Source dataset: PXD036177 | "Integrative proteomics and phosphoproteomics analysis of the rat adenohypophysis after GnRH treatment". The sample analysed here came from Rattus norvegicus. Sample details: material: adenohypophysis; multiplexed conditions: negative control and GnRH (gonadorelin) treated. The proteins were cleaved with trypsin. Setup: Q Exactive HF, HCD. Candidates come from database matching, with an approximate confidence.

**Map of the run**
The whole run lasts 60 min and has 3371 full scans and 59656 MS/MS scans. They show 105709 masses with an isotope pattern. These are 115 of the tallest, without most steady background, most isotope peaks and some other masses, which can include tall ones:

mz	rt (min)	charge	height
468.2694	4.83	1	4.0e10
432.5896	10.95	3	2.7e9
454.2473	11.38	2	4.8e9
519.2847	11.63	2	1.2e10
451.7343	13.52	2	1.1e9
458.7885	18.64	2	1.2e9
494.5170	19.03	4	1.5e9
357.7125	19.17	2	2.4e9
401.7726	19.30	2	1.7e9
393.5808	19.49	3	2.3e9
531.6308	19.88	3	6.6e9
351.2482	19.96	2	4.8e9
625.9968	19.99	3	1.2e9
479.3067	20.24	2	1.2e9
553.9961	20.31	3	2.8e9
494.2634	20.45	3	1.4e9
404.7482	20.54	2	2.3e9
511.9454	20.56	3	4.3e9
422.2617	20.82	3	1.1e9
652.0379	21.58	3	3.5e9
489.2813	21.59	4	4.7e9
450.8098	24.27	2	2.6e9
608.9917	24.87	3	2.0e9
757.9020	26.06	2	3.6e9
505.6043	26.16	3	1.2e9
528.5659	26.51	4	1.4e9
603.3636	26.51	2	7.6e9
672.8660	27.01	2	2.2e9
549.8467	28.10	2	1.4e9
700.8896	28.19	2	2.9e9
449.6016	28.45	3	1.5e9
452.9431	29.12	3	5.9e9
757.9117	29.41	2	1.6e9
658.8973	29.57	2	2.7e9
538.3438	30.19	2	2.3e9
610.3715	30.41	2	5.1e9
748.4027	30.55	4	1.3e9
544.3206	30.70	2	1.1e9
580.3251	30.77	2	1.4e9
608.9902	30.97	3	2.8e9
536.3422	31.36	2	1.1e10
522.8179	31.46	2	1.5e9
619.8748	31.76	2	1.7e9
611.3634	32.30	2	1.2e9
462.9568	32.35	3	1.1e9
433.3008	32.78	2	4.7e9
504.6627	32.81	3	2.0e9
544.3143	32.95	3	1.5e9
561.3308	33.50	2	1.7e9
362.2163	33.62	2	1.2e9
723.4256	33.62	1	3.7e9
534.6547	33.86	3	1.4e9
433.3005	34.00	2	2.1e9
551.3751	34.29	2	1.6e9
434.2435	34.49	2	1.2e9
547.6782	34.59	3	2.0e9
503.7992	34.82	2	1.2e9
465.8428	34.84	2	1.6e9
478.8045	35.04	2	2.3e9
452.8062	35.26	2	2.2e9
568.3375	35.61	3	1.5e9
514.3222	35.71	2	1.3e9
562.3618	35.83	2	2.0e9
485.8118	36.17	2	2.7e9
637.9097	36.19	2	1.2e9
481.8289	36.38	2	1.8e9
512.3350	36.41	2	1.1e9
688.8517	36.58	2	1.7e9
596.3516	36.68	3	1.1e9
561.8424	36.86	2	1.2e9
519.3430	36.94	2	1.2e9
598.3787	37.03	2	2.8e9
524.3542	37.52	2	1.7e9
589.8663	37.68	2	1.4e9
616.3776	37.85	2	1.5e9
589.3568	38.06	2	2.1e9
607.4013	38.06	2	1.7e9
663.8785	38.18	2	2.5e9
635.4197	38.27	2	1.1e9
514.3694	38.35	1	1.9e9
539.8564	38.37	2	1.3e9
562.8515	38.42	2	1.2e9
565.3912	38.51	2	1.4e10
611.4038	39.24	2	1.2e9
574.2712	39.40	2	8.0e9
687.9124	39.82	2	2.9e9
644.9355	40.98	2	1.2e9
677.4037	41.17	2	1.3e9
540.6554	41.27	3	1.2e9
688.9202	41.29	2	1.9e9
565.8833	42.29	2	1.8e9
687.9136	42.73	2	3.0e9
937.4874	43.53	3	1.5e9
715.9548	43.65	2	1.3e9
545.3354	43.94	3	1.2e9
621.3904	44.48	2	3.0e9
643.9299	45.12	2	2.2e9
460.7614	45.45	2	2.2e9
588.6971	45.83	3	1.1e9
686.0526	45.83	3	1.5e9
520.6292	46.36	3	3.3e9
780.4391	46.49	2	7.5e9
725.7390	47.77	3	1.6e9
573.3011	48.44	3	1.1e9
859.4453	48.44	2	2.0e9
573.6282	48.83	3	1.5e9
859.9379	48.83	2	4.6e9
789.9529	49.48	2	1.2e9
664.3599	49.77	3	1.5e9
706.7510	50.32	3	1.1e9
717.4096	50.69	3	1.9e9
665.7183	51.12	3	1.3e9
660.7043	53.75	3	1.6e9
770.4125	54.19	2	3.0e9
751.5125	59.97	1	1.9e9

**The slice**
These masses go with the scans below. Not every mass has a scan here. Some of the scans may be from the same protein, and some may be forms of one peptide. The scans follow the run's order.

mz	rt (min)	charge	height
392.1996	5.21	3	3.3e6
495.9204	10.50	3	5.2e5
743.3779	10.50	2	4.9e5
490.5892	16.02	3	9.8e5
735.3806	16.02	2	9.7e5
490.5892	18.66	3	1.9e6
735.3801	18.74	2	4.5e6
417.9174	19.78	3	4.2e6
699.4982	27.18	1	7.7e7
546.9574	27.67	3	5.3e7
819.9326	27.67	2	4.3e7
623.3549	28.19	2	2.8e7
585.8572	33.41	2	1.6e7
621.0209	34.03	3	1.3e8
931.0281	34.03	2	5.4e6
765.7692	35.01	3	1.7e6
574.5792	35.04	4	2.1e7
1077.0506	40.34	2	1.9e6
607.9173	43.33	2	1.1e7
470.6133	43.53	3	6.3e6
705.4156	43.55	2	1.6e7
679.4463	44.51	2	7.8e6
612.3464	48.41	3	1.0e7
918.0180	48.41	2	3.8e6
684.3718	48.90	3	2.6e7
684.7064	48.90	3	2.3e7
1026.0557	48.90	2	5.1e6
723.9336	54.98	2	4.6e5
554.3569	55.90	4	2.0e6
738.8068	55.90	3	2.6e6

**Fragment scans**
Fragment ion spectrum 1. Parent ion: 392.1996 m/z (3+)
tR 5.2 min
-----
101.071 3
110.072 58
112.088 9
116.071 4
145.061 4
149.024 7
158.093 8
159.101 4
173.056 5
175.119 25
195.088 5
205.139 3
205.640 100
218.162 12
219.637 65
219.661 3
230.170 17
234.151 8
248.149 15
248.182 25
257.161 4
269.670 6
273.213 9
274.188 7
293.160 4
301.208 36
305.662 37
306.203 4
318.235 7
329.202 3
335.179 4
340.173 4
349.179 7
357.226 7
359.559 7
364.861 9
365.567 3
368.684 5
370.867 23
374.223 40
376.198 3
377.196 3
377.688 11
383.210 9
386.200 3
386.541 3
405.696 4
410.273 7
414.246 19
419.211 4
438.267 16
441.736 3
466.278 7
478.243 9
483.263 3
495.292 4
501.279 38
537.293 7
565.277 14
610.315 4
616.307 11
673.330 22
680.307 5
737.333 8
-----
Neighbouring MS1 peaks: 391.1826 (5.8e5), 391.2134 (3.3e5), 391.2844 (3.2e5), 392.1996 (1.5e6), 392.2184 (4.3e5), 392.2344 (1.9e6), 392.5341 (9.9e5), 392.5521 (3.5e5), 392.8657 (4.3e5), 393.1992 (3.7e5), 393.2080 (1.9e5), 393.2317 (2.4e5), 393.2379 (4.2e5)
Suggested sequence: (tmt)-AHGN(deam)SGM(ox)VR, 99%
Source protein: Large ribosomal subunit protein eL33 (Rpl35a, P04646)
Matched peaks: [(219.637, "b2++"), (110.072, "Imm-H"), (501.279, "y5-CH4SO+"), (305.662, "b4++"), (301.208, "b1+"), (175.119, "y1+"), (370.867, "parent-CH4SO+++"), (673.330, "y7-CH4SO+"), (414.246, "y4-CH4SO+"), (230.170, "tag ion"), (438.267, "b2+"), (248.149, "b3++"), (565.277, "y5+"), (616.307, "y6-CH4SO+"), (377.688, "b6++"), (273.213, "a1+"), (478.243, "y4+"), (112.088, "Imm-R-NH3"), (158.093, "y1-NH3+"), (737.333, "y7+"), (274.188, "y2+"), (349.179, "b5++"), (410.273, "a2+"), (357.226, "y3-CH4SO+"), (173.056, "internal GN(deam)"), (368.684, "b6-H2O++"), (680.307, "y6+"), (195.088, "internal HG"), (145.061, "internal SG"), (257.161, "y2-NH3+"), (610.315, "b4+"), (340.173, "b5-H2O++"), (495.292, "b3+"), (386.200, "parent-H2O+++")]

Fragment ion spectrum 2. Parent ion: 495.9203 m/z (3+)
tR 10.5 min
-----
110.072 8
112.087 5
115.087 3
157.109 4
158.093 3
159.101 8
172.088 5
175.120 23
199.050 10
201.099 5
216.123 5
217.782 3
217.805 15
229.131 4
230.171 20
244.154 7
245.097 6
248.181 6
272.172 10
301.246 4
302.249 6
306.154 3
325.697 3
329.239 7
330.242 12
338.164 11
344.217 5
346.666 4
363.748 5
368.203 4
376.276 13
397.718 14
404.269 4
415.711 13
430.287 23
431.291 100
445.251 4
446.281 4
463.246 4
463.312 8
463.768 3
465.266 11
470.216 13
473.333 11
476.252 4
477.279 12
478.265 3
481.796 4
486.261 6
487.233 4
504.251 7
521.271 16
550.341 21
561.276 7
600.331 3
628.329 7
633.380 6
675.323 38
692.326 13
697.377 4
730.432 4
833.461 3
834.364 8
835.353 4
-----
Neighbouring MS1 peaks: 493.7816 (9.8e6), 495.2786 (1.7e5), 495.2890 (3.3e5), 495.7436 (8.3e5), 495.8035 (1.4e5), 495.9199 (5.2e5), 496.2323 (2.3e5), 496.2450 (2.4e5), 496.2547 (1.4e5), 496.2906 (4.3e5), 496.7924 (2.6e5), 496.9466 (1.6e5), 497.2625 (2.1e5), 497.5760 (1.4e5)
Suggested sequence: (tmt)-SM(ox)NNPM(ox)SSK(tmt), 90%
Source protein: von Willebrand factor A domain-containing protein 5A (Vwa5al1, D4A1U8)
Matched peaks: [(550.341, "y3+"), (230.171, "tag ion"), (397.718, "y5++"), (692.326, "b4+"), (376.276, "y1+"), (463.312, "y2+"), (628.329, "b4-CH4SO+"), (633.380, "y4-CH4SO+"), (697.377, "y4+"), (730.432, "y5-CH4SO+"), (446.281, "y2-NH3+")]

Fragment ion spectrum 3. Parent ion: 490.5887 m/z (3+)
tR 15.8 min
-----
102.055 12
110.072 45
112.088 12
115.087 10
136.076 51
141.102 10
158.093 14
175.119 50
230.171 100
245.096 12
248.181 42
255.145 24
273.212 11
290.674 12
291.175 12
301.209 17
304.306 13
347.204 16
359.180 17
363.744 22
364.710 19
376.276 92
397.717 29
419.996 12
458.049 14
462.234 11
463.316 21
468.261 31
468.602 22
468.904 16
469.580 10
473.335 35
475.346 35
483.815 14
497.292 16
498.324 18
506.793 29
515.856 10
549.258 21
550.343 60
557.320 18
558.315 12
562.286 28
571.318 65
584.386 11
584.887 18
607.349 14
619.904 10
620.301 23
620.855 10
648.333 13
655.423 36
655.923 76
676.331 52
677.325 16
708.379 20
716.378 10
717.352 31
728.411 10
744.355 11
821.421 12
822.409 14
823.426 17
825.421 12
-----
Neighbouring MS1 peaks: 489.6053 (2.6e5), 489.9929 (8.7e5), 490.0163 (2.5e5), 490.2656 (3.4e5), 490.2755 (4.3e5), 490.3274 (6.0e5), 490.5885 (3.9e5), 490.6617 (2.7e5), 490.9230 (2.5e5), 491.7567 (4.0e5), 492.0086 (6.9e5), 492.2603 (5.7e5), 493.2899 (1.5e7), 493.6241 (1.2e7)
Relative to scan 2, this peptide measures about 15.99 Da lighter. Recurring here: that scan's y1+, y2+, y3+ and y5++. Moved by the same mass: scan 2's b4+ to 676.331.
Suggested sequence: (tmt)-SMNNPM(ox)SSK(tmt), 95%
Source protein: von Willebrand factor A domain-containing protein 5A (Vwa5al1, D4A1U8)
Matched peaks: [(230.171, "tag ion"), (376.276, "y1+"), (550.343, "y3+"), (676.331, "b4+"), (397.717, "y5++"), (562.286, "b3+"), (463.316, "y2+"), (648.333, "a4+")]

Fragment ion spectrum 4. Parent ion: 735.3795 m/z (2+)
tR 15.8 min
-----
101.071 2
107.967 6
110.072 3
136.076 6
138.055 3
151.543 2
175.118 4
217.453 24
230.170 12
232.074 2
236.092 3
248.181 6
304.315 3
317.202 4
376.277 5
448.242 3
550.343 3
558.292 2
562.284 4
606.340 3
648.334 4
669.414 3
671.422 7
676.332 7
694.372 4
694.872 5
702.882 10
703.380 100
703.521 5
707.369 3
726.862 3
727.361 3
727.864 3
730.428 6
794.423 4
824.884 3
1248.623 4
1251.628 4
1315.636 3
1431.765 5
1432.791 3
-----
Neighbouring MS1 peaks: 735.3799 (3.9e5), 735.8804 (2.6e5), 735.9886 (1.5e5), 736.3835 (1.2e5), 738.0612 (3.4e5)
Same neutral mass as scan 3, at another charge and at about the same time. Shared peaks include scan 3's b3+, b4+, y1+ and y3+.
Suggested sequence: (tmt)-SMNNPM(ox)SSK(tmt), 90%
Source protein: von Willebrand factor A domain-containing protein 5A (Vwa5al1, D4A1U8)
Matched peaks: [(703.380, "parent-CH4SO++"), (230.170, "tag ion"), (676.332, "b4+"), (730.428, "y5-CH4SO+"), (376.277, "y1+"), (562.284, "b3+"), (648.334, "a4+"), (794.423, "y5+"), (317.202, "b1+"), (727.864, "parent-NH3++ 2nd isotope"), (727.361, "parent-NH3++ isotope"), (448.242, "b2+"), (550.343, "y3+"), (726.862, "parent-NH3++")]

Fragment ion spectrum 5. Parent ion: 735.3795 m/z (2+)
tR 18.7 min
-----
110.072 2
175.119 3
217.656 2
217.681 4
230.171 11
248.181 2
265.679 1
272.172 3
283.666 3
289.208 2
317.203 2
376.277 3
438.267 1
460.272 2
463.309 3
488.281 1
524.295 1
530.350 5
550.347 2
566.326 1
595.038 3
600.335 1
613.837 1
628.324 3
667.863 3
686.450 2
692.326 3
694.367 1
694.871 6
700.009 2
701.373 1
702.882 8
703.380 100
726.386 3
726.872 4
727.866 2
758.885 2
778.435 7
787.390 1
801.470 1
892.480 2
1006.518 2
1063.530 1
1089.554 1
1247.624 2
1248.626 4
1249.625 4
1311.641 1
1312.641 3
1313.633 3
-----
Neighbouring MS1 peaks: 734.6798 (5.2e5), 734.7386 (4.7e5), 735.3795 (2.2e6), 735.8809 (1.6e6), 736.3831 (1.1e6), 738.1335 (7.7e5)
Same precursor as scan 4, but 3 min later. A modification may sit on another residue here, which would move the fragments between the two sites. Recurring here: scan 4's b1+, y1+ and y3+.
Suggested sequence: (tmt)-SM(ox)NNPMSSK(tmt), 90%
Source protein: von Willebrand factor A domain-containing protein 5A (Vwa5al1, D4A1U8)
Matched peaks: [(703.380, "parent-CH4SO++"), (230.171, "tag ion"), (778.435, "y5+"), (726.872, "parent-NH3++"), (376.277, "y1+"), (628.324, "b4-CH4SO+"), (692.326, "b4+"), (463.309, "y2+"), (550.347, "y3+"), (317.203, "b1+"), (892.480, "y6+"), (289.208, "a1+"), (1006.518, "y7+"), (1089.554, "y8-CH4SO+")]

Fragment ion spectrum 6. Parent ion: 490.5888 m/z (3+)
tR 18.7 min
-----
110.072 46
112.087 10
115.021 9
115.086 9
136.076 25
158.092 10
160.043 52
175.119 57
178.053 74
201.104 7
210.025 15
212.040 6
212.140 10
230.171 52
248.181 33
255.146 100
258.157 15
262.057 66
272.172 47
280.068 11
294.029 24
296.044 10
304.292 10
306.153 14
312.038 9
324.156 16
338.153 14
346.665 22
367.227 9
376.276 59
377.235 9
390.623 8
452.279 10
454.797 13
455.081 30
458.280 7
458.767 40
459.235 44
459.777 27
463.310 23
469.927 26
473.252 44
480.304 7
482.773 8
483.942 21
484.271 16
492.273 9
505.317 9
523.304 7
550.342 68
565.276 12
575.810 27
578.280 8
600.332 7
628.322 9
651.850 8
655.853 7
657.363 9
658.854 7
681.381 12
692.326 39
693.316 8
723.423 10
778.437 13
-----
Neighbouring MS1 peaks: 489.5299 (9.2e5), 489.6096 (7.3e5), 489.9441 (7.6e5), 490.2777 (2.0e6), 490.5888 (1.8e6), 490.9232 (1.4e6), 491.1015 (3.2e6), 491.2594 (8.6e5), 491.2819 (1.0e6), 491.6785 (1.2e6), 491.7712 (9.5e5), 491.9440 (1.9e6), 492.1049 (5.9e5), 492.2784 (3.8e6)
The same neutral mass as scan 5, in a different charge state and at about the same time. Recurring here: that scan's b4+, y1+, y2+, y3+ and y5+.
Suggested sequence: (tmt)-SM(ox)NNPMSSK(tmt), 99%
Source protein: von Willebrand factor A domain-containing protein 5A (Vwa5al1, D4A1U8)
Matched peaks: [(550.342, "y3+"), (376.276, "y1+"), (230.171, "tag ion"), (692.326, "b4+"), (463.310, "y2+"), (778.437, "y5+"), (681.381, "y4+"), (628.322, "b4-CH4SO+"), (578.280, "b3+")]

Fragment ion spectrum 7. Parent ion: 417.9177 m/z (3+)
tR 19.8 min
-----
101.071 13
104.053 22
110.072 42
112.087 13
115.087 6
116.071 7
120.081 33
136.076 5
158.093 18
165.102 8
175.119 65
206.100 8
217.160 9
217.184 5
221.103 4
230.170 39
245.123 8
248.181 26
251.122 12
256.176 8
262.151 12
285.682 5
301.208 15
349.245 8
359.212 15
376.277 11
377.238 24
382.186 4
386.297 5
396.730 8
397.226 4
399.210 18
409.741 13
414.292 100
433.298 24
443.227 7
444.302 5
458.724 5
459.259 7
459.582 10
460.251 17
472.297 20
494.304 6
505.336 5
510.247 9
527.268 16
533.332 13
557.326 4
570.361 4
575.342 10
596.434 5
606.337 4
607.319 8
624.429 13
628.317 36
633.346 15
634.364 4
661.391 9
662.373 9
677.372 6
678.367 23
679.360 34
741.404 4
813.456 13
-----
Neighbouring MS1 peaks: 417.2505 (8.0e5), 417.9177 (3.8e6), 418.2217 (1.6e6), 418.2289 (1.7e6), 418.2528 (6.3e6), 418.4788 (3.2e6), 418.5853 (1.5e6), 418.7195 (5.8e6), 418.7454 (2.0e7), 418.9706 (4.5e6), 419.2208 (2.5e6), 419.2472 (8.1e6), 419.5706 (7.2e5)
Suggested sequence: (tmt)-ALPITQHSR, 99%
Source protein: Pre-mRNA-splicing factor SYF1 (Xab2, Q99PK0)
Matched peaks: [(414.292, "b2+"), (175.119, "y1+"), (110.072, "Imm-H"), (230.170, "tag ion"), (628.317, "y5+"), (158.093, "y1-NH3+"), (399.210, "y3+"), (527.268, "y4+"), (301.208, "b1+"), (112.087, "Imm-R-NH3"), (624.429, "b4+"), (101.071, "Imm-Q"), (262.151, "y2+"), (510.247, "y4-NH3+"), (245.123, "y2-NH3+"), (386.297, "a2+"), (596.434, "a4+"), (741.404, "y6+"), (382.186, "y3-NH3+")]

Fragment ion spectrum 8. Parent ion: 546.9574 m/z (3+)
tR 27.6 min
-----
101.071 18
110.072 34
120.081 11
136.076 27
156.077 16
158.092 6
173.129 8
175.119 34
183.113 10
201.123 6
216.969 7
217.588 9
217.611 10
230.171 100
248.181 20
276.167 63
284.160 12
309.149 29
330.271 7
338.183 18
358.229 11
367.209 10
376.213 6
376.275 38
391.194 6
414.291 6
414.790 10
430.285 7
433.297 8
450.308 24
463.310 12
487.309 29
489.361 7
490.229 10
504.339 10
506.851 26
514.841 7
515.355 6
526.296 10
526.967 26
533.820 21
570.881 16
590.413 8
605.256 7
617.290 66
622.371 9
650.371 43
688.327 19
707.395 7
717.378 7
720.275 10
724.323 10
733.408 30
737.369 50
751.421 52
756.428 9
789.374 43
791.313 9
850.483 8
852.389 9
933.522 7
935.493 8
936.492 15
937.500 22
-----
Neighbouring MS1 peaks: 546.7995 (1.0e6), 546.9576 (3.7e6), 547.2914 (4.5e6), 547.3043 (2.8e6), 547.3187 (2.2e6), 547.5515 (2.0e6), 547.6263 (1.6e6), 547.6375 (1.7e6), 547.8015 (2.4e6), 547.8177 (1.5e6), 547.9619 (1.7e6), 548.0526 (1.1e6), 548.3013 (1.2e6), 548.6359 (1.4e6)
Suggested sequence: (tmt)-TVGYTVTAPEDTR, 99%
Source protein: Phosphomannomutase (Pmm2, B5DF46)
Matched peaks: [(230.171, "tag ion"), (617.290, "y5+"), (276.167, "y2+"), (751.421, "b5+"), (650.371, "b4+"), (789.374, "y7+"), (175.119, "y1+"), (733.408, "b5-H2O+"), (487.309, "b3+"), (309.149, "y5++"), (136.076, "Imm-Y"), (688.327, "y6+"), (850.483, "b6+"), (430.285, "b2+"), (933.522, "b7-H2O+"), (391.194, "y3+"), (158.092, "y1-NH3+")]
Likely also present: (tmt)-K(tmt)IQALQQQADDAEDR/4 at m/z 547.55, with y4+ 490.229, y5+ 605.256, y6+ 720.275, y7+ 791.313

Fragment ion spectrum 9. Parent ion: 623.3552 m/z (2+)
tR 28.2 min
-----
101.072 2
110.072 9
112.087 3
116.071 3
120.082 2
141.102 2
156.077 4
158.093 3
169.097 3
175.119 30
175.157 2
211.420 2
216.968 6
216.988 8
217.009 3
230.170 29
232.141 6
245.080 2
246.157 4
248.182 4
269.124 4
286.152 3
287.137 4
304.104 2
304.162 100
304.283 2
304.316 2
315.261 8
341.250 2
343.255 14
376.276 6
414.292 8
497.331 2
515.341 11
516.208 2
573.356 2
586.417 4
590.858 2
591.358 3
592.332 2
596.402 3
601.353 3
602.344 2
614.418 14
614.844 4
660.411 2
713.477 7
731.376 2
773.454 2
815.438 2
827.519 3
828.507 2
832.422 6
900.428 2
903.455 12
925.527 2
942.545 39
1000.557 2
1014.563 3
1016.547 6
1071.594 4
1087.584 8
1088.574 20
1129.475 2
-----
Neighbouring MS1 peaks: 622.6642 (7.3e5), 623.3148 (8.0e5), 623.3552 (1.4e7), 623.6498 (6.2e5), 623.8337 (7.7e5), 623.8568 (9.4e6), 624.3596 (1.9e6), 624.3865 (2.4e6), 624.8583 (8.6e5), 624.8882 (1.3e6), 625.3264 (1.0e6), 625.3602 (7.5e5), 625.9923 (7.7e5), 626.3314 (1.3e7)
Suggested sequence: (tmt)-LATVVNDER, 99%
Source protein: Pre-mRNA-splicing factor SYF1 (Xab2, Q99PK0)
Matched peaks: [(304.162, "y2+"), (942.545, "b7+"), (175.119, "y1+"), (230.170, "tag ion"), (343.255, "b1+"), (903.455, "y8+"), (515.341, "b3+"), (315.261, "a1+"), (414.292, "b2+"), (713.477, "b5+"), (832.422, "y7+"), (287.137, "y2-NH3+"), (1071.594, "b8+"), (614.844, "parent-NH3++"), (827.519, "b6+"), (596.402, "b4-H2O+"), (112.087, "Imm-R-NH3"), (158.093, "y1-NH3+"), (286.152, "y2-H2O+"), (516.208, "y4-NH3+"), (731.376, "y6+"), (497.331, "b3-H2O+"), (925.527, "b7-NH3+"), (245.080, "internal DE")]

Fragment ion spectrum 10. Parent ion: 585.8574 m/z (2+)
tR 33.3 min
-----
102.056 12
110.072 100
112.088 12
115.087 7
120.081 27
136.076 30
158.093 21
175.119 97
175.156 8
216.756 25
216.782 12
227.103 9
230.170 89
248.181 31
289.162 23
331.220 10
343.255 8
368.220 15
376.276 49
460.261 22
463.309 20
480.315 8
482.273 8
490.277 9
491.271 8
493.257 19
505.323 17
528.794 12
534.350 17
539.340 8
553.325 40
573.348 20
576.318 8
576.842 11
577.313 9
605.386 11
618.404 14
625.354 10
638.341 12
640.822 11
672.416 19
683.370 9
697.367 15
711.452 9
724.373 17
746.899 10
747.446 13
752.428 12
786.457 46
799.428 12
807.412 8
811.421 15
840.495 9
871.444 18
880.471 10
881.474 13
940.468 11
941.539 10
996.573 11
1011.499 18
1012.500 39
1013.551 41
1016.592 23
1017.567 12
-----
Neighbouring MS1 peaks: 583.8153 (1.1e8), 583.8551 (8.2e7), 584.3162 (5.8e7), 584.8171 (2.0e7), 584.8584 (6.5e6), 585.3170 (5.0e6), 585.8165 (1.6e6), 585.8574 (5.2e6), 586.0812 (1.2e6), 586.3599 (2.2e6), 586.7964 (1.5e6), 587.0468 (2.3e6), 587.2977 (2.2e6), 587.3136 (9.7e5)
Suggested sequence: (tmt)-TEIVNPLR, 99%
Source protein: Ubiquitin carboxyl-terminal hydrolase CYLD (Cyld, Q66H62)
Matched peaks: [(175.119, "y1+"), (230.170, "tag ion"), (786.457, "b5+"), (460.261, "b2+"), (158.093, "y1-NH3+"), (573.348, "b3+"), (672.416, "b4+"), (112.088, "Imm-R-NH3"), (102.056, "Imm-E"), (331.220, "b1+"), (840.495, "y7+"), (711.452, "y6+"), (482.273, "y4-NH3+")]

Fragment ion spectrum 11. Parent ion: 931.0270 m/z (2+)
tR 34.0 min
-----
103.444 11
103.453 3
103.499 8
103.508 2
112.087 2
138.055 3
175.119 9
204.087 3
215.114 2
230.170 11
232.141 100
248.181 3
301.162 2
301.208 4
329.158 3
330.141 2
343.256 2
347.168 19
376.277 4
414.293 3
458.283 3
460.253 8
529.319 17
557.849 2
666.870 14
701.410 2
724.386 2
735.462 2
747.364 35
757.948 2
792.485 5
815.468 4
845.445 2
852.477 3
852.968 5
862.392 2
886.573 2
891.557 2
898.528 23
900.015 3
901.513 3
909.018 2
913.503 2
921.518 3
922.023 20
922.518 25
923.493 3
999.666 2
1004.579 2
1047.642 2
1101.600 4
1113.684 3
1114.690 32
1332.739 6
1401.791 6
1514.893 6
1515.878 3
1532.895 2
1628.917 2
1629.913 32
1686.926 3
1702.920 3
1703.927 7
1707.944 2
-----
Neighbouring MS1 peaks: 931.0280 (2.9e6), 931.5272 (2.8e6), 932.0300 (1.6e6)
Suggested sequence: (tmt)-ALDK(tmt)LDGTEIN(deam)GR, 99%
Source protein: Serine/arginine-rich splicing factor 6 (Srsf6, G3V6S8)
Matched peaks: [(232.141, "y2+"), (747.364, "y7+"), (1114.690, "b6+"), (1629.913, "b11+"), (922.518, "parent-NH3++"), (922.023, "parent-H2O++"), (347.168, "y3+"), (529.319, "b3+"), (666.870, "y10++"), (230.170, "tag ion"), (175.119, "y1+"), (460.253, "y4+"), (1401.791, "b9+"), (1332.739, "y10+"), (1514.893, "b10+"), (301.208, "b1+"), (815.468, "b11++"), (329.158, "y3-H2O+"), (414.293, "b2+"), (1686.926, "b12+"), (999.666, "b5+"), (862.392, "y8+"), (886.573, "b4+"), (757.948, "b10++"), (112.087, "Imm-R-NH3"), (557.849, "b6++"), (215.114, "y2-NH3+"), (701.410, "b9++"), (724.386, "y11++"), (330.141, "y3-NH3+")]

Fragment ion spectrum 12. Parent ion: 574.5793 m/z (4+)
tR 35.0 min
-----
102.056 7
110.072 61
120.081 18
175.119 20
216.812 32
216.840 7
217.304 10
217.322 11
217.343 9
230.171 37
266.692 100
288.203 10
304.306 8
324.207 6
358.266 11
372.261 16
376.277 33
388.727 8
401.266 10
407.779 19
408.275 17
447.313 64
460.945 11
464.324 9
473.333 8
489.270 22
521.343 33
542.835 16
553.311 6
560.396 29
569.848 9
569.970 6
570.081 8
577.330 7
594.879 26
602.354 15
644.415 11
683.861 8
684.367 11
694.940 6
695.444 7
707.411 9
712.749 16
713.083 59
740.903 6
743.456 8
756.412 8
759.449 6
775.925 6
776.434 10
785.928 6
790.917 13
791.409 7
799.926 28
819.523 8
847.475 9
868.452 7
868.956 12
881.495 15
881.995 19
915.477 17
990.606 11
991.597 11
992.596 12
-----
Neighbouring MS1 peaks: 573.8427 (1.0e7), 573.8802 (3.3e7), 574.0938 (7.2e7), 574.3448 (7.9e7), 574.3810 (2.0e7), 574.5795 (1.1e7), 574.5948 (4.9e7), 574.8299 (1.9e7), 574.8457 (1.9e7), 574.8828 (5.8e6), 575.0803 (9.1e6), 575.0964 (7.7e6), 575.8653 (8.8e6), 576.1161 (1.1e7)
Suggested sequence: (tmt)-C(cam)VIPTDTRPELSHLAK(tmt), 99%
Source protein: von Willebrand factor A domain-containing protein 5A (Vwa5al1, D4A1U8)
Matched peaks: [(447.313, "y2+"), (110.072, "Imm-H"), (230.171, "tag ion"), (376.277, "y1+"), (560.396, "y3+"), (799.926, "b12++"), (489.270, "b2+"), (915.477, "b6+"), (602.354, "b3+"), (790.917, "b12-H2O++"), (868.956, "b13++ isotope"), (358.266, "y1-H2O+"), (460.945, "y10+++"), (847.475, "y13++"), (570.081, "parent-H2O++++"), (756.412, "b11++"), (791.409, "b12-NH3++"), (868.452, "b13++"), (102.056, "Imm-E")]

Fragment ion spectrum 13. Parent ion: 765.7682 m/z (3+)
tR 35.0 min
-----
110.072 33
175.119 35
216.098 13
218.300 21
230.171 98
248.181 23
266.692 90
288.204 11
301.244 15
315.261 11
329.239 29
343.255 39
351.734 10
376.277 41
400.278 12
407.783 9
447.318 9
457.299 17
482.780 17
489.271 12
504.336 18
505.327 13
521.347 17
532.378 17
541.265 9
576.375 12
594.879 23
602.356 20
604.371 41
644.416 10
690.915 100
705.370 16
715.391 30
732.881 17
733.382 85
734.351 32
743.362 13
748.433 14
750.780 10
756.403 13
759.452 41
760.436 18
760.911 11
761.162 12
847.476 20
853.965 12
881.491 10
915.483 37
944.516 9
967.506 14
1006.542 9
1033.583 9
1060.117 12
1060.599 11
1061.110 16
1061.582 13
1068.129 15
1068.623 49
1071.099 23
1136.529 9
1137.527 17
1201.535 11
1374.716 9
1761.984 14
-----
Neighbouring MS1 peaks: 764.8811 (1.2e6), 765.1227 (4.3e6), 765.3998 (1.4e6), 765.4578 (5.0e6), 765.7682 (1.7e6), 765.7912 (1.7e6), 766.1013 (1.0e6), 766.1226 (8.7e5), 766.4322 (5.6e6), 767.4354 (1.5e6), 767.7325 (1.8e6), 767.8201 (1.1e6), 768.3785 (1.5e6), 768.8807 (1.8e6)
The same neutral mass as scan 12, in a different charge state and at about the same time. The peaks in common include scan 12's b2+, b3+, b6+, b11++, y1+, y2+ and y13++.
Suggested sequence: (tmt)-C(cam)VIPTDTRPELSHLAK(tmt), 90%
Source protein: von Willebrand factor A domain-containing protein 5A (Vwa5al1, D4A1U8)
Matched peaks: [(690.915, "y10++"), (230.171, "tag ion"), (376.277, "y1+"), (915.483, "b6+"), (110.072, "Imm-H"), (602.356, "b3+"), (847.476, "y13++"), (748.433, "y11++"), (756.403, "b11++"), (489.271, "b2+"), (447.318, "y2+")]

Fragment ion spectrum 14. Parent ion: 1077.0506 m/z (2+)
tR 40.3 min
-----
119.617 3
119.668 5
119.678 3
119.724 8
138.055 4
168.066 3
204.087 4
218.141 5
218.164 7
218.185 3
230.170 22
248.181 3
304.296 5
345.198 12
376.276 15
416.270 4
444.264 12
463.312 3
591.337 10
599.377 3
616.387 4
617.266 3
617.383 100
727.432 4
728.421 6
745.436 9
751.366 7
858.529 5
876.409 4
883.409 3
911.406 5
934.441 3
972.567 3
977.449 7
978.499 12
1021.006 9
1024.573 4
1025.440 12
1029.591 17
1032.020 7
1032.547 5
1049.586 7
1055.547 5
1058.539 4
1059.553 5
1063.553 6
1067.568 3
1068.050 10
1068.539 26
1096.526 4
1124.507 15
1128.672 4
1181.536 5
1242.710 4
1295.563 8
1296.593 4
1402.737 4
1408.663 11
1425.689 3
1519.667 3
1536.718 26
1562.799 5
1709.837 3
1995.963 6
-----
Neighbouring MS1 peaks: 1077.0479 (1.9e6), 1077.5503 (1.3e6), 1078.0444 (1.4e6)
Suggested sequence: (tmt)-DVFC(cam)C(cam)NVGNLQPGSK(tmt), 99%
Source protein: von Willebrand factor A domain-containing protein 5A (Vwa5al1, D4A1U8)
Matched peaks: [(617.383, "y4+"), (1068.539, "parent-NH3++"), (1536.718, "b11+"), (230.170, "tag ion"), (1029.591, "y8+"), (376.276, "y1+"), (1124.507, "b7+"), (1025.440, "b6+"), (345.198, "b1+"), (444.264, "b2+"), (1408.663, "b10+"), (1068.050, "parent-H2O++"), (591.337, "b3+"), (745.436, "y5+"), (1295.563, "b9+"), (751.366, "b4+"), (728.421, "y5-NH3+"), (858.529, "y6+"), (1181.536, "b8+"), (911.406, "b5+"), (727.432, "y5-H2O+"), (1128.672, "y9+"), (416.270, "a2+"), (1242.710, "y10+"), (1402.737, "y11+"), (463.312, "y2+"), (1519.667, "b11-NH3+"), (599.377, "y4-H2O+"), (1709.837, "y13+"), (972.567, "y7+")]

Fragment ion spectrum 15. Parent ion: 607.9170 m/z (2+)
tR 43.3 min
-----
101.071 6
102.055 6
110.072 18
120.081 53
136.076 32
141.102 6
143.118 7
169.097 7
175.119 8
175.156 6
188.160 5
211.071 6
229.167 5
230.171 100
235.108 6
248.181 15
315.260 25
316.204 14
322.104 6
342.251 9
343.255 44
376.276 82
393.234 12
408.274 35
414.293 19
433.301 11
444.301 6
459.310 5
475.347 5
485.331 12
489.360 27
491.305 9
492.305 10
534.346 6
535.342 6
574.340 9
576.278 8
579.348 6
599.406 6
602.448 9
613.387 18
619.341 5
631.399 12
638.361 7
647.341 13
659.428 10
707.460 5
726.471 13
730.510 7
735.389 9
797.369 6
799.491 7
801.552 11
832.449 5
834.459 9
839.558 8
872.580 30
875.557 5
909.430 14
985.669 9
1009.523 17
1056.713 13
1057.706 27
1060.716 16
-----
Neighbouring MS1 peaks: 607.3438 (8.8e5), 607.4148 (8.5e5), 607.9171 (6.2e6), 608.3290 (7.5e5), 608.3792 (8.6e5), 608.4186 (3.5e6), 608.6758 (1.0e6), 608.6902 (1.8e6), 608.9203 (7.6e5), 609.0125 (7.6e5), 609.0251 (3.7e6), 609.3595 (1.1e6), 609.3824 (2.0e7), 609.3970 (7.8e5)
Suggested sequence: (tmt)-IAAQLLK(tmt), 99%
Source protein: Leucine rich repeats and calponin homology domain containing 2 (Lrch2, A0ABK0LZI9)
Matched peaks: [(230.171, "tag ion"), (376.276, "y1+"), (343.255, "b1+"), (872.580, "y6+"), (489.360, "y2+"), (315.260, "a1+"), (414.293, "b2+"), (613.387, "b4+"), (726.471, "b5+"), (485.331, "b3+"), (801.552, "y5+"), (602.448, "y3+"), (839.558, "b6+"), (730.510, "y4+"), (101.071, "Imm-Q"), (599.406, "parent-NH3++")]

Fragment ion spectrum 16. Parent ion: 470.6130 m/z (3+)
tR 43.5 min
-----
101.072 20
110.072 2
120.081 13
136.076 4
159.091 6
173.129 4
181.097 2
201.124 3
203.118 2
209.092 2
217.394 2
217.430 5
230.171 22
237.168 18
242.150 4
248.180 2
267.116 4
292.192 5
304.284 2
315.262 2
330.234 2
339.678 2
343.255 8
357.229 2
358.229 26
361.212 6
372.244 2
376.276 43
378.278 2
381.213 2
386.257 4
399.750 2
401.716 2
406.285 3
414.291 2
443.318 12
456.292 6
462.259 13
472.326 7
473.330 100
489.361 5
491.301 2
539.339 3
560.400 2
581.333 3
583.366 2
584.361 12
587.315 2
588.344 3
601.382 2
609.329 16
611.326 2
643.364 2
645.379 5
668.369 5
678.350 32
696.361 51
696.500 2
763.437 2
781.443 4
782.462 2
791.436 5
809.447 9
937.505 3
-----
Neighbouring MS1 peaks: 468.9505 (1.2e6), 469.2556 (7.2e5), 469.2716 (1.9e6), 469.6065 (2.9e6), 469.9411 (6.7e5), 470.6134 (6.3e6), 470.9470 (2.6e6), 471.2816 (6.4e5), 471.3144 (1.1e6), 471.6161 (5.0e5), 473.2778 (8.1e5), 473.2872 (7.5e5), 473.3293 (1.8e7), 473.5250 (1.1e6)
Suggested sequence: (tmt)-MTFSLQPK(tmt), 99%
Source protein: von Willebrand factor A domain-containing protein 5A (Vwa5al1, D4A1U8)
Matched peaks: [(473.330, "y2+"), (696.361, "b4+"), (376.276, "y1+"), (678.350, "b4-H2O+"), (230.171, "tag ion"), (101.072, "Imm-Q"), (237.168, "y2++"), (609.329, "b3+"), (120.081, "Imm-F"), (462.259, "b2+"), (584.361, "y3-NH3+"), (809.447, "b5+"), (361.212, "b1+"), (668.369, "a4+"), (791.436, "b5-H2O+"), (242.150, "internal LQ"), (173.129, "internal SL-CO"), (581.333, "a3+"), (201.124, "internal SL"), (937.505, "b6+")]

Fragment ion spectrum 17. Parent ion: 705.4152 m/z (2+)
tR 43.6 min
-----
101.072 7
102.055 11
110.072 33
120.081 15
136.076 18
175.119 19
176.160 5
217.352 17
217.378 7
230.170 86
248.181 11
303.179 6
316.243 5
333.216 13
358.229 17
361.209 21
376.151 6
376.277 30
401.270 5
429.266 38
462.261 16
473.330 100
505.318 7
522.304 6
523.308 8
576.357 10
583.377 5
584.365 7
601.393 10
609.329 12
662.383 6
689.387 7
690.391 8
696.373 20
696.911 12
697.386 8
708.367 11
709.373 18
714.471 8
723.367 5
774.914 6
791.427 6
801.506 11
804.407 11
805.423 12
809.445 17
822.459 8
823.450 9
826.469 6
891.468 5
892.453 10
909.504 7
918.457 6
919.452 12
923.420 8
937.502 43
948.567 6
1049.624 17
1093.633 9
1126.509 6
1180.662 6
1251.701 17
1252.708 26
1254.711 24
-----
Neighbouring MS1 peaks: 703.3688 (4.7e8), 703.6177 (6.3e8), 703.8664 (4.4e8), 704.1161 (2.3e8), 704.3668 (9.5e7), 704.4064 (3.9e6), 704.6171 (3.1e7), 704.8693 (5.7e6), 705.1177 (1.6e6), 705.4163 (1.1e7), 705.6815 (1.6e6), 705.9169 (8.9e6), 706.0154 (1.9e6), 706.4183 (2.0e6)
Same neutral mass as scan 16, in a different charge state and at about the same time. Recurring here: that scan's b1+, b2+, b3+, b5+, b6+, y1+ and y2+.
Suggested sequence: (tmt)-MTFSLQPK(tmt), 99%
Source protein: von Willebrand factor A domain-containing protein 5A (Vwa5al1, D4A1U8)
Matched peaks: [(473.330, "y2+"), (230.170, "tag ion"), (937.502, "b6+"), (376.277, "y1+"), (361.209, "b1+"), (809.445, "b5+"), (1049.624, "y7+"), (462.261, "b2+"), (120.081, "Imm-F"), (333.216, "a1+"), (696.911, "parent-NH3++"), (609.329, "b3+"), (801.506, "y5+"), (601.393, "y3+"), (714.471, "y4+"), (101.072, "Imm-Q"), (909.504, "a6+"), (584.365, "y3-NH3+"), (948.567, "y6+"), (791.427, "b5-H2O+"), (583.377, "y3-H2O+")]

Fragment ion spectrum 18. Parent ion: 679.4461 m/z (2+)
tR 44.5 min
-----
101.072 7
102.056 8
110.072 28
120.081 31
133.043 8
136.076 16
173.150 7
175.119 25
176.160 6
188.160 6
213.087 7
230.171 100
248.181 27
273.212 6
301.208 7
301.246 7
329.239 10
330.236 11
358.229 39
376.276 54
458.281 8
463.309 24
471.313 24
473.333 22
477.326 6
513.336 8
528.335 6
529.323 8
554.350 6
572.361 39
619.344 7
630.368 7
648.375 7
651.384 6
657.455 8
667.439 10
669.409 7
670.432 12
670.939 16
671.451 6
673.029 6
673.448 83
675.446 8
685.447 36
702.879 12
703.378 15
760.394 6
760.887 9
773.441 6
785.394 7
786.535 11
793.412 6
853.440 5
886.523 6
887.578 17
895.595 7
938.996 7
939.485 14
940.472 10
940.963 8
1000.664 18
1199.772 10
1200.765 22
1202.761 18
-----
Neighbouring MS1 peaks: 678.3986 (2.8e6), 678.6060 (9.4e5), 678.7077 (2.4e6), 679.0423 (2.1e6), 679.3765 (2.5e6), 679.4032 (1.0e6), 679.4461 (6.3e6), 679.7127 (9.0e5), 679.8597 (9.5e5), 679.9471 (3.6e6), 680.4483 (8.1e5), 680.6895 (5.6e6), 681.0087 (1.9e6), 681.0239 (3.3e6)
Suggested sequence: (tmt)-QLTLPISK(tmt), 99%
Source protein: Protein RFT1 homolog (Rft1, D4A6W4)
Matched peaks: [(230.171, "tag ion"), (673.448, "y4+"), (376.276, "y1+"), (358.229, "b1+"), (572.361, "b3+"), (685.447, "b4+"), (463.309, "y2+"), (471.313, "b2+"), (1000.664, "y7+"), (887.578, "y6+"), (670.939, "parent-NH3++"), (670.432, "parent-H2O++"), (330.236, "a1+"), (786.535, "y5+"), (667.439, "b4-H2O+"), (657.455, "a4+"), (895.595, "b6+"), (101.072, "Imm-Q"), (554.350, "b3-H2O+")]

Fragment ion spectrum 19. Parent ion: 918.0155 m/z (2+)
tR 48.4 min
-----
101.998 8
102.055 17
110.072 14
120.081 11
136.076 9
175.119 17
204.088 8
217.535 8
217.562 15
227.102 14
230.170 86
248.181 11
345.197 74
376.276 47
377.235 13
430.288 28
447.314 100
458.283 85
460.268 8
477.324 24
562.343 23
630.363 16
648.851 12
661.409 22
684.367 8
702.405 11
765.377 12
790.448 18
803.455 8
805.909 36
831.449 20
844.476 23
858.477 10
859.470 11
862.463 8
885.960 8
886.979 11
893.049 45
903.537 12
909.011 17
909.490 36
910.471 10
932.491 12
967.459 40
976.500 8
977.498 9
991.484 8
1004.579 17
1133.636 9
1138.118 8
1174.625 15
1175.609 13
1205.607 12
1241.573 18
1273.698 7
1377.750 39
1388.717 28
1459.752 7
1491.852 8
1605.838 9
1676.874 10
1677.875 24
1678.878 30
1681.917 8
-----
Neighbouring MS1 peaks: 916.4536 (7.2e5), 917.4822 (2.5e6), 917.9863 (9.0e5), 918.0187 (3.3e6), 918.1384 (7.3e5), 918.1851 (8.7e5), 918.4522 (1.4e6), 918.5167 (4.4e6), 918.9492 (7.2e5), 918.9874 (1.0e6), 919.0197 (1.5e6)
Suggested sequence: (tmt)-DLPFETLEVDAK(tmt), 99%
Source protein: Mitochondrial ribosomal protein L39 (Mrpl39, A0A8I6A9P7)
Matched peaks: [(447.314, "y2+"), (230.170, "tag ion"), (458.283, "b2+"), (345.197, "b1+"), (376.276, "y1+"), (1377.750, "y10+"), (1388.717, "b10+"), (430.288, "a2+"), (562.343, "y3+"), (661.409, "y4+"), (831.449, "b5+"), (790.448, "y5+"), (102.055, "Imm-E"), (1004.579, "y7+"), (909.011, "parent-H2O++"), (1174.625, "b8+"), (903.537, "y6+"), (932.491, "b6+"), (702.405, "b4+"), (120.081, "Imm-F"), (1133.636, "y8+"), (803.455, "a5+"), (1459.752, "b11+"), (1273.698, "b9+")]

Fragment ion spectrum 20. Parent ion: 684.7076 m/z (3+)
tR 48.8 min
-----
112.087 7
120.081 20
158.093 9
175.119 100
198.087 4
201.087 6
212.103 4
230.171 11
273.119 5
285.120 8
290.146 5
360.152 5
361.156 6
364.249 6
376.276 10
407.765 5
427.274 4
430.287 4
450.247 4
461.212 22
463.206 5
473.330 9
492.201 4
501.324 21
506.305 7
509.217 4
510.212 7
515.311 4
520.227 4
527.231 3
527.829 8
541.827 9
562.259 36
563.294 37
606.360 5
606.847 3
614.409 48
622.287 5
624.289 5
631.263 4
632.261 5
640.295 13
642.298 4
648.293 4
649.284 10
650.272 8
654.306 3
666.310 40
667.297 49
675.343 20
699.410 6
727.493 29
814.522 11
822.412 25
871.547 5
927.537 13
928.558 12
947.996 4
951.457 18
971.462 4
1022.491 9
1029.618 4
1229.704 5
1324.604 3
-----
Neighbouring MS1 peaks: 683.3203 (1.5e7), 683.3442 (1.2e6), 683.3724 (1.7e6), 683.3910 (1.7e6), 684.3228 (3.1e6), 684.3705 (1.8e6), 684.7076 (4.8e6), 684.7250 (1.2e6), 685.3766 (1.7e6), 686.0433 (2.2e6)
Suggested sequence: (tmt)-SLALLSGGTAEFITGNDR at M+1, 99%
Source protein: von Willebrand factor A domain-containing protein 5A (Vwa5al1, D4A1U8)
Matched peaks: [(175.119, "y1+"), (614.409, "b4+"), (562.259, "y5+"), (727.493, "b5+"), (822.412, "y7+"), (461.212, "y4+"), (501.324, "b3+"), (675.343, "y6+"), (120.081, "Imm-F"), (951.457, "y8+"), (814.522, "b6+"), (230.171, "tag ion"), (1022.491, "y9+"), (473.330, "a3+"), (158.093, "y1-NH3+"), (112.087, "Imm-R-NH3"), (201.087, "internal AE"), (273.119, "y2-NH3+"), (290.146, "y2+"), (871.547, "b7+"), (1229.704, "b11+"), (1029.618, "b9+"), (430.287, "b2+"), (1324.604, "y13+")]

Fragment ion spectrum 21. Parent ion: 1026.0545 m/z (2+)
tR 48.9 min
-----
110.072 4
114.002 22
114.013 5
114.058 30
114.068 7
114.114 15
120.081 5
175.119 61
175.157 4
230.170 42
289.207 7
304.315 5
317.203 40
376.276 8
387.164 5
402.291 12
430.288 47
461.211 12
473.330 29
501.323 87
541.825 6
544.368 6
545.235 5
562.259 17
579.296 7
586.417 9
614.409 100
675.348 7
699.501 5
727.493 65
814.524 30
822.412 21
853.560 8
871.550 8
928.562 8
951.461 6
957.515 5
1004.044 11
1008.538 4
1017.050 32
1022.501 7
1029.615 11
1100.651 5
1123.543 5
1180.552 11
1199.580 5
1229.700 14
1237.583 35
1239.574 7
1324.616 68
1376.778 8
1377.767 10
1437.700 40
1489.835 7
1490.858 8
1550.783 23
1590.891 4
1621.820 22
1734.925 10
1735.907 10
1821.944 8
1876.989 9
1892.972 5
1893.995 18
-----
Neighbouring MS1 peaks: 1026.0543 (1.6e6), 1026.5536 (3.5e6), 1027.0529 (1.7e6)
Suggested sequence: (tmt)-SLALLSGGTAEFITGNDR, 99%
Source protein: von Willebrand factor A domain-containing protein 5A (Vwa5al1, D4A1U8)
Matched peaks: [(614.409, "b4+"), (501.323, "b3+"), (1324.616, "y13+"), (727.493, "b5+"), (175.119, "y1+"), (430.288, "b2+"), (230.170, "tag ion"), (317.203, "b1+"), (1437.700, "y14+"), (1237.583, "y12+"), (1017.050, "parent-H2O++"), (814.524, "b6+"), (473.330, "a3+"), (1550.783, "y15+"), (1621.820, "y16+"), (822.412, "y7+"), (562.259, "y5+"), (1229.700, "b11+"), (402.291, "a2+"), (461.211, "y4+"), (1180.552, "y11+"), (1029.615, "b9+"), (586.417, "a4+"), (1876.989, "b17+"), (871.550, "b7+"), (928.562, "b8+"), (675.348, "y6+"), (1022.501, "y9+"), (289.207, "a1+"), (951.461, "y8+"), (545.235, "y5-NH3+"), (1100.651, "b10+"), (699.501, "a5+"), (387.164, "y3-NH3+"), (1123.543, "y10+"), (120.081, "Imm-F"), (1590.891, "b14+")]

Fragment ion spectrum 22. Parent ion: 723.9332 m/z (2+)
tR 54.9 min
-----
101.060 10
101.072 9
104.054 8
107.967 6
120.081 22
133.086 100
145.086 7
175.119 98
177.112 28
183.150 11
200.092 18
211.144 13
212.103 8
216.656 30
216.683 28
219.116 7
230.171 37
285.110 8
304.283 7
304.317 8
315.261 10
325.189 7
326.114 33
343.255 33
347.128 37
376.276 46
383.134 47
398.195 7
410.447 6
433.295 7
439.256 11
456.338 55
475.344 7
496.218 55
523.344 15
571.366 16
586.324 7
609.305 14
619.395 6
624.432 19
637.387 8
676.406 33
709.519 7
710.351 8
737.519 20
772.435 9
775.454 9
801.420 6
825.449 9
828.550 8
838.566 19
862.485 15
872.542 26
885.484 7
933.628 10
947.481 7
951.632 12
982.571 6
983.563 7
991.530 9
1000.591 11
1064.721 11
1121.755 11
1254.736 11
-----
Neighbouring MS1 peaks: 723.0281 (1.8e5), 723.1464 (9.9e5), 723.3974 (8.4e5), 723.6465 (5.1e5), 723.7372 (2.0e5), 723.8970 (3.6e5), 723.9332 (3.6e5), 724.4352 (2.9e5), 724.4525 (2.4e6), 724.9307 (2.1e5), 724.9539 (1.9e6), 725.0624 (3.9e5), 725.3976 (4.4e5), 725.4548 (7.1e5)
Suggested sequence: (tmt)-LLPAITILGC(triox)R, 90%
Source protein: Mannose-1-phosphate guanylyltransferase regulatory subunit alpha (Gmppa, Q5XIC1)
Matched peaks: [(175.119, "y1+"), (456.338, "b2+"), (496.218, "y4+"), (383.134, "y3+"), (230.171, "tag ion"), (326.114, "y2+"), (343.255, "b1+"), (737.519, "b5+"), (838.566, "b6+"), (624.432, "b4+"), (609.305, "y5+"), (211.144, "internal LP"), (951.632, "b7+"), (1064.721, "b8+"), (183.150, "internal LP-CO"), (1121.755, "b9+"), (1254.736, "b10-H2O+"), (933.628, "b7-H2O+"), (315.261, "a1+"), (991.530, "y9+"), (710.351, "y6+"), (709.519, "a5+")]

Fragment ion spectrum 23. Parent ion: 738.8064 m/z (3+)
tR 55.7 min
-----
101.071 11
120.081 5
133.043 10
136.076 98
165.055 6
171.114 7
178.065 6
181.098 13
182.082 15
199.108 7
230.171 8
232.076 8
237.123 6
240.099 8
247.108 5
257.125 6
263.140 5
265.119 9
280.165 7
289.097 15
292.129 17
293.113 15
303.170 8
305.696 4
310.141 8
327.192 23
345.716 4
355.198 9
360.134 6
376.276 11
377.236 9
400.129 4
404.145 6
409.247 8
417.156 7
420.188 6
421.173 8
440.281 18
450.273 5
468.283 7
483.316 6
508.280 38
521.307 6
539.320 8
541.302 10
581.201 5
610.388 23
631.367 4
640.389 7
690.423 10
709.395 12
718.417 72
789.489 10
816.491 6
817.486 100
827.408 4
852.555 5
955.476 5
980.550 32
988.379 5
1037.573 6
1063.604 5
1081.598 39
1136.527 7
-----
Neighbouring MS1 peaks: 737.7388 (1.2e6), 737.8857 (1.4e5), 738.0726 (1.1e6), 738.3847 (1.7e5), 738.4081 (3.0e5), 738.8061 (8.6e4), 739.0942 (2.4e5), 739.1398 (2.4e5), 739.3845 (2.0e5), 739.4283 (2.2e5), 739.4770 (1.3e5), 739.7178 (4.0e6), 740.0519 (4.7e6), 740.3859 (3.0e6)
Suggested sequence: (tmt)-IPAEVLILNSIVLPHK(tmt), 90%
Source protein: Mannose-1-phosphate guanylyltransferase regulatory subunit alpha (Gmppa, Q5XIC1)
Matched peaks: [(610.388, "y3+"), (376.276, "y1+"), (230.171, "tag ion"), (640.389, "b4+"), (852.555, "b6+"), (305.696, "y3++")]

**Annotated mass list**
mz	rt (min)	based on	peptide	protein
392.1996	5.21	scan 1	(tmt)-AHGN(deam)SGM(ox)VR	Rpl35a
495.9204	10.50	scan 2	(tmt)-SM(ox)NNPM(ox)SSK(tmt)	Vwa5al1
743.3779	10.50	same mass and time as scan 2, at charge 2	(tmt)-SM(ox)NNPM(ox)SSK(tmt)	Vwa5al1
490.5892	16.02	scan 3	(tmt)-SMNNPM(ox)SSK(tmt)	Vwa5al1
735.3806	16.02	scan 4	(tmt)-SMNNPM(ox)SSK(tmt)	Vwa5al1
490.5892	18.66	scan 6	(tmt)-SM(ox)NNPMSSK(tmt)	Vwa5al1
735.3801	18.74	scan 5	(tmt)-SM(ox)NNPMSSK(tmt)	Vwa5al1
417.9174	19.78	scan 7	(tmt)-ALPITQHSR	Xab2
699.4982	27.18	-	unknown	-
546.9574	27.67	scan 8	(tmt)-TVGYTVTAPEDTR	Pmm2
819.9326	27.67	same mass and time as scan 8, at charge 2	(tmt)-TVGYTVTAPEDTR	Pmm2
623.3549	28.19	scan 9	(tmt)-LATVVNDER	Xab2
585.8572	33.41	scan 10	(tmt)-TEIVNPLR	Cyld
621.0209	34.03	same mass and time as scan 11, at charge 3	(tmt)-ALDK(tmt)LDGTEIN(deam)GR	Srsf6
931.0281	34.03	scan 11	(tmt)-ALDK(tmt)LDGTEIN(deam)GR	Srsf6
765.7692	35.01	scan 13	(tmt)-C(cam)VIPTDTRPELSHLAK(tmt)	Vwa5al1
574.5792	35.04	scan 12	(tmt)-C(cam)VIPTDTRPELSHLAK(tmt)	Vwa5al1
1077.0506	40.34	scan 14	(tmt)-DVFC(cam)C(cam)NVGNLQPGSK(tmt)	Vwa5al1
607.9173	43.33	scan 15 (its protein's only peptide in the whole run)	(tmt)-IAAQLLK(tmt)	Lrch2 (rests on one peptide)
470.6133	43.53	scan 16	(tmt)-MTFSLQPK(tmt)	Vwa5al1
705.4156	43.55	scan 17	(tmt)-MTFSLQPK(tmt)	Vwa5al1
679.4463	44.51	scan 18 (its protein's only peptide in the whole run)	(tmt)-QLTLPISK(tmt)	Rft1 (rests on one peptide)
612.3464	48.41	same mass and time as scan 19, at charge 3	(tmt)-DLPFETLEVDAK(tmt)	Mrpl39
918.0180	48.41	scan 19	(tmt)-DLPFETLEVDAK(tmt)	Mrpl39
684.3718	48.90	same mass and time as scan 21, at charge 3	(tmt)-SLALLSGGTAEFITGNDR	Vwa5al1
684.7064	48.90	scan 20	(tmt)-SLALLSGGTAEFITGNDR at M+1	Vwa5al1
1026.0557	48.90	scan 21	(tmt)-SLALLSGGTAEFITGNDR	Vwa5al1
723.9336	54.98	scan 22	(tmt)-LLPAITILGC(triox)R	Gmppa
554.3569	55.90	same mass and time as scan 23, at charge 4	(tmt)-IPAEVLILNSIVLPHK(tmt)	Gmppa
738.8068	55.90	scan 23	(tmt)-IPAEVLILNSIVLPHK(tmt)	Gmppa

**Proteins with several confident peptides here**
- Scans 2, 3, 4, 5, 6, 12, 13, 14, 16, 17, 20 and 21: 5 peptides of von Willebrand factor A domain-containing protein 5A (Vwa5al1, D4A1U8). These scans cover residues 225-239, 408-416, 549-566, 648-655 and 782-797 of its 915 residues.
- Scans 7 and 9: 2 peptides of Pre-mRNA-splicing factor SYF1 (Xab2, Q99PK0). These scans cover residues 139-147 and 200-208 of its 855 residues.
- Scans 22 and 23: 2 peptides of Mannose-1-phosphate guanylyltransferase regulatory subunit alpha (Gmppa, Q5XIC1). These scans cover residues 380-390 and 393-408 of its 420 residues.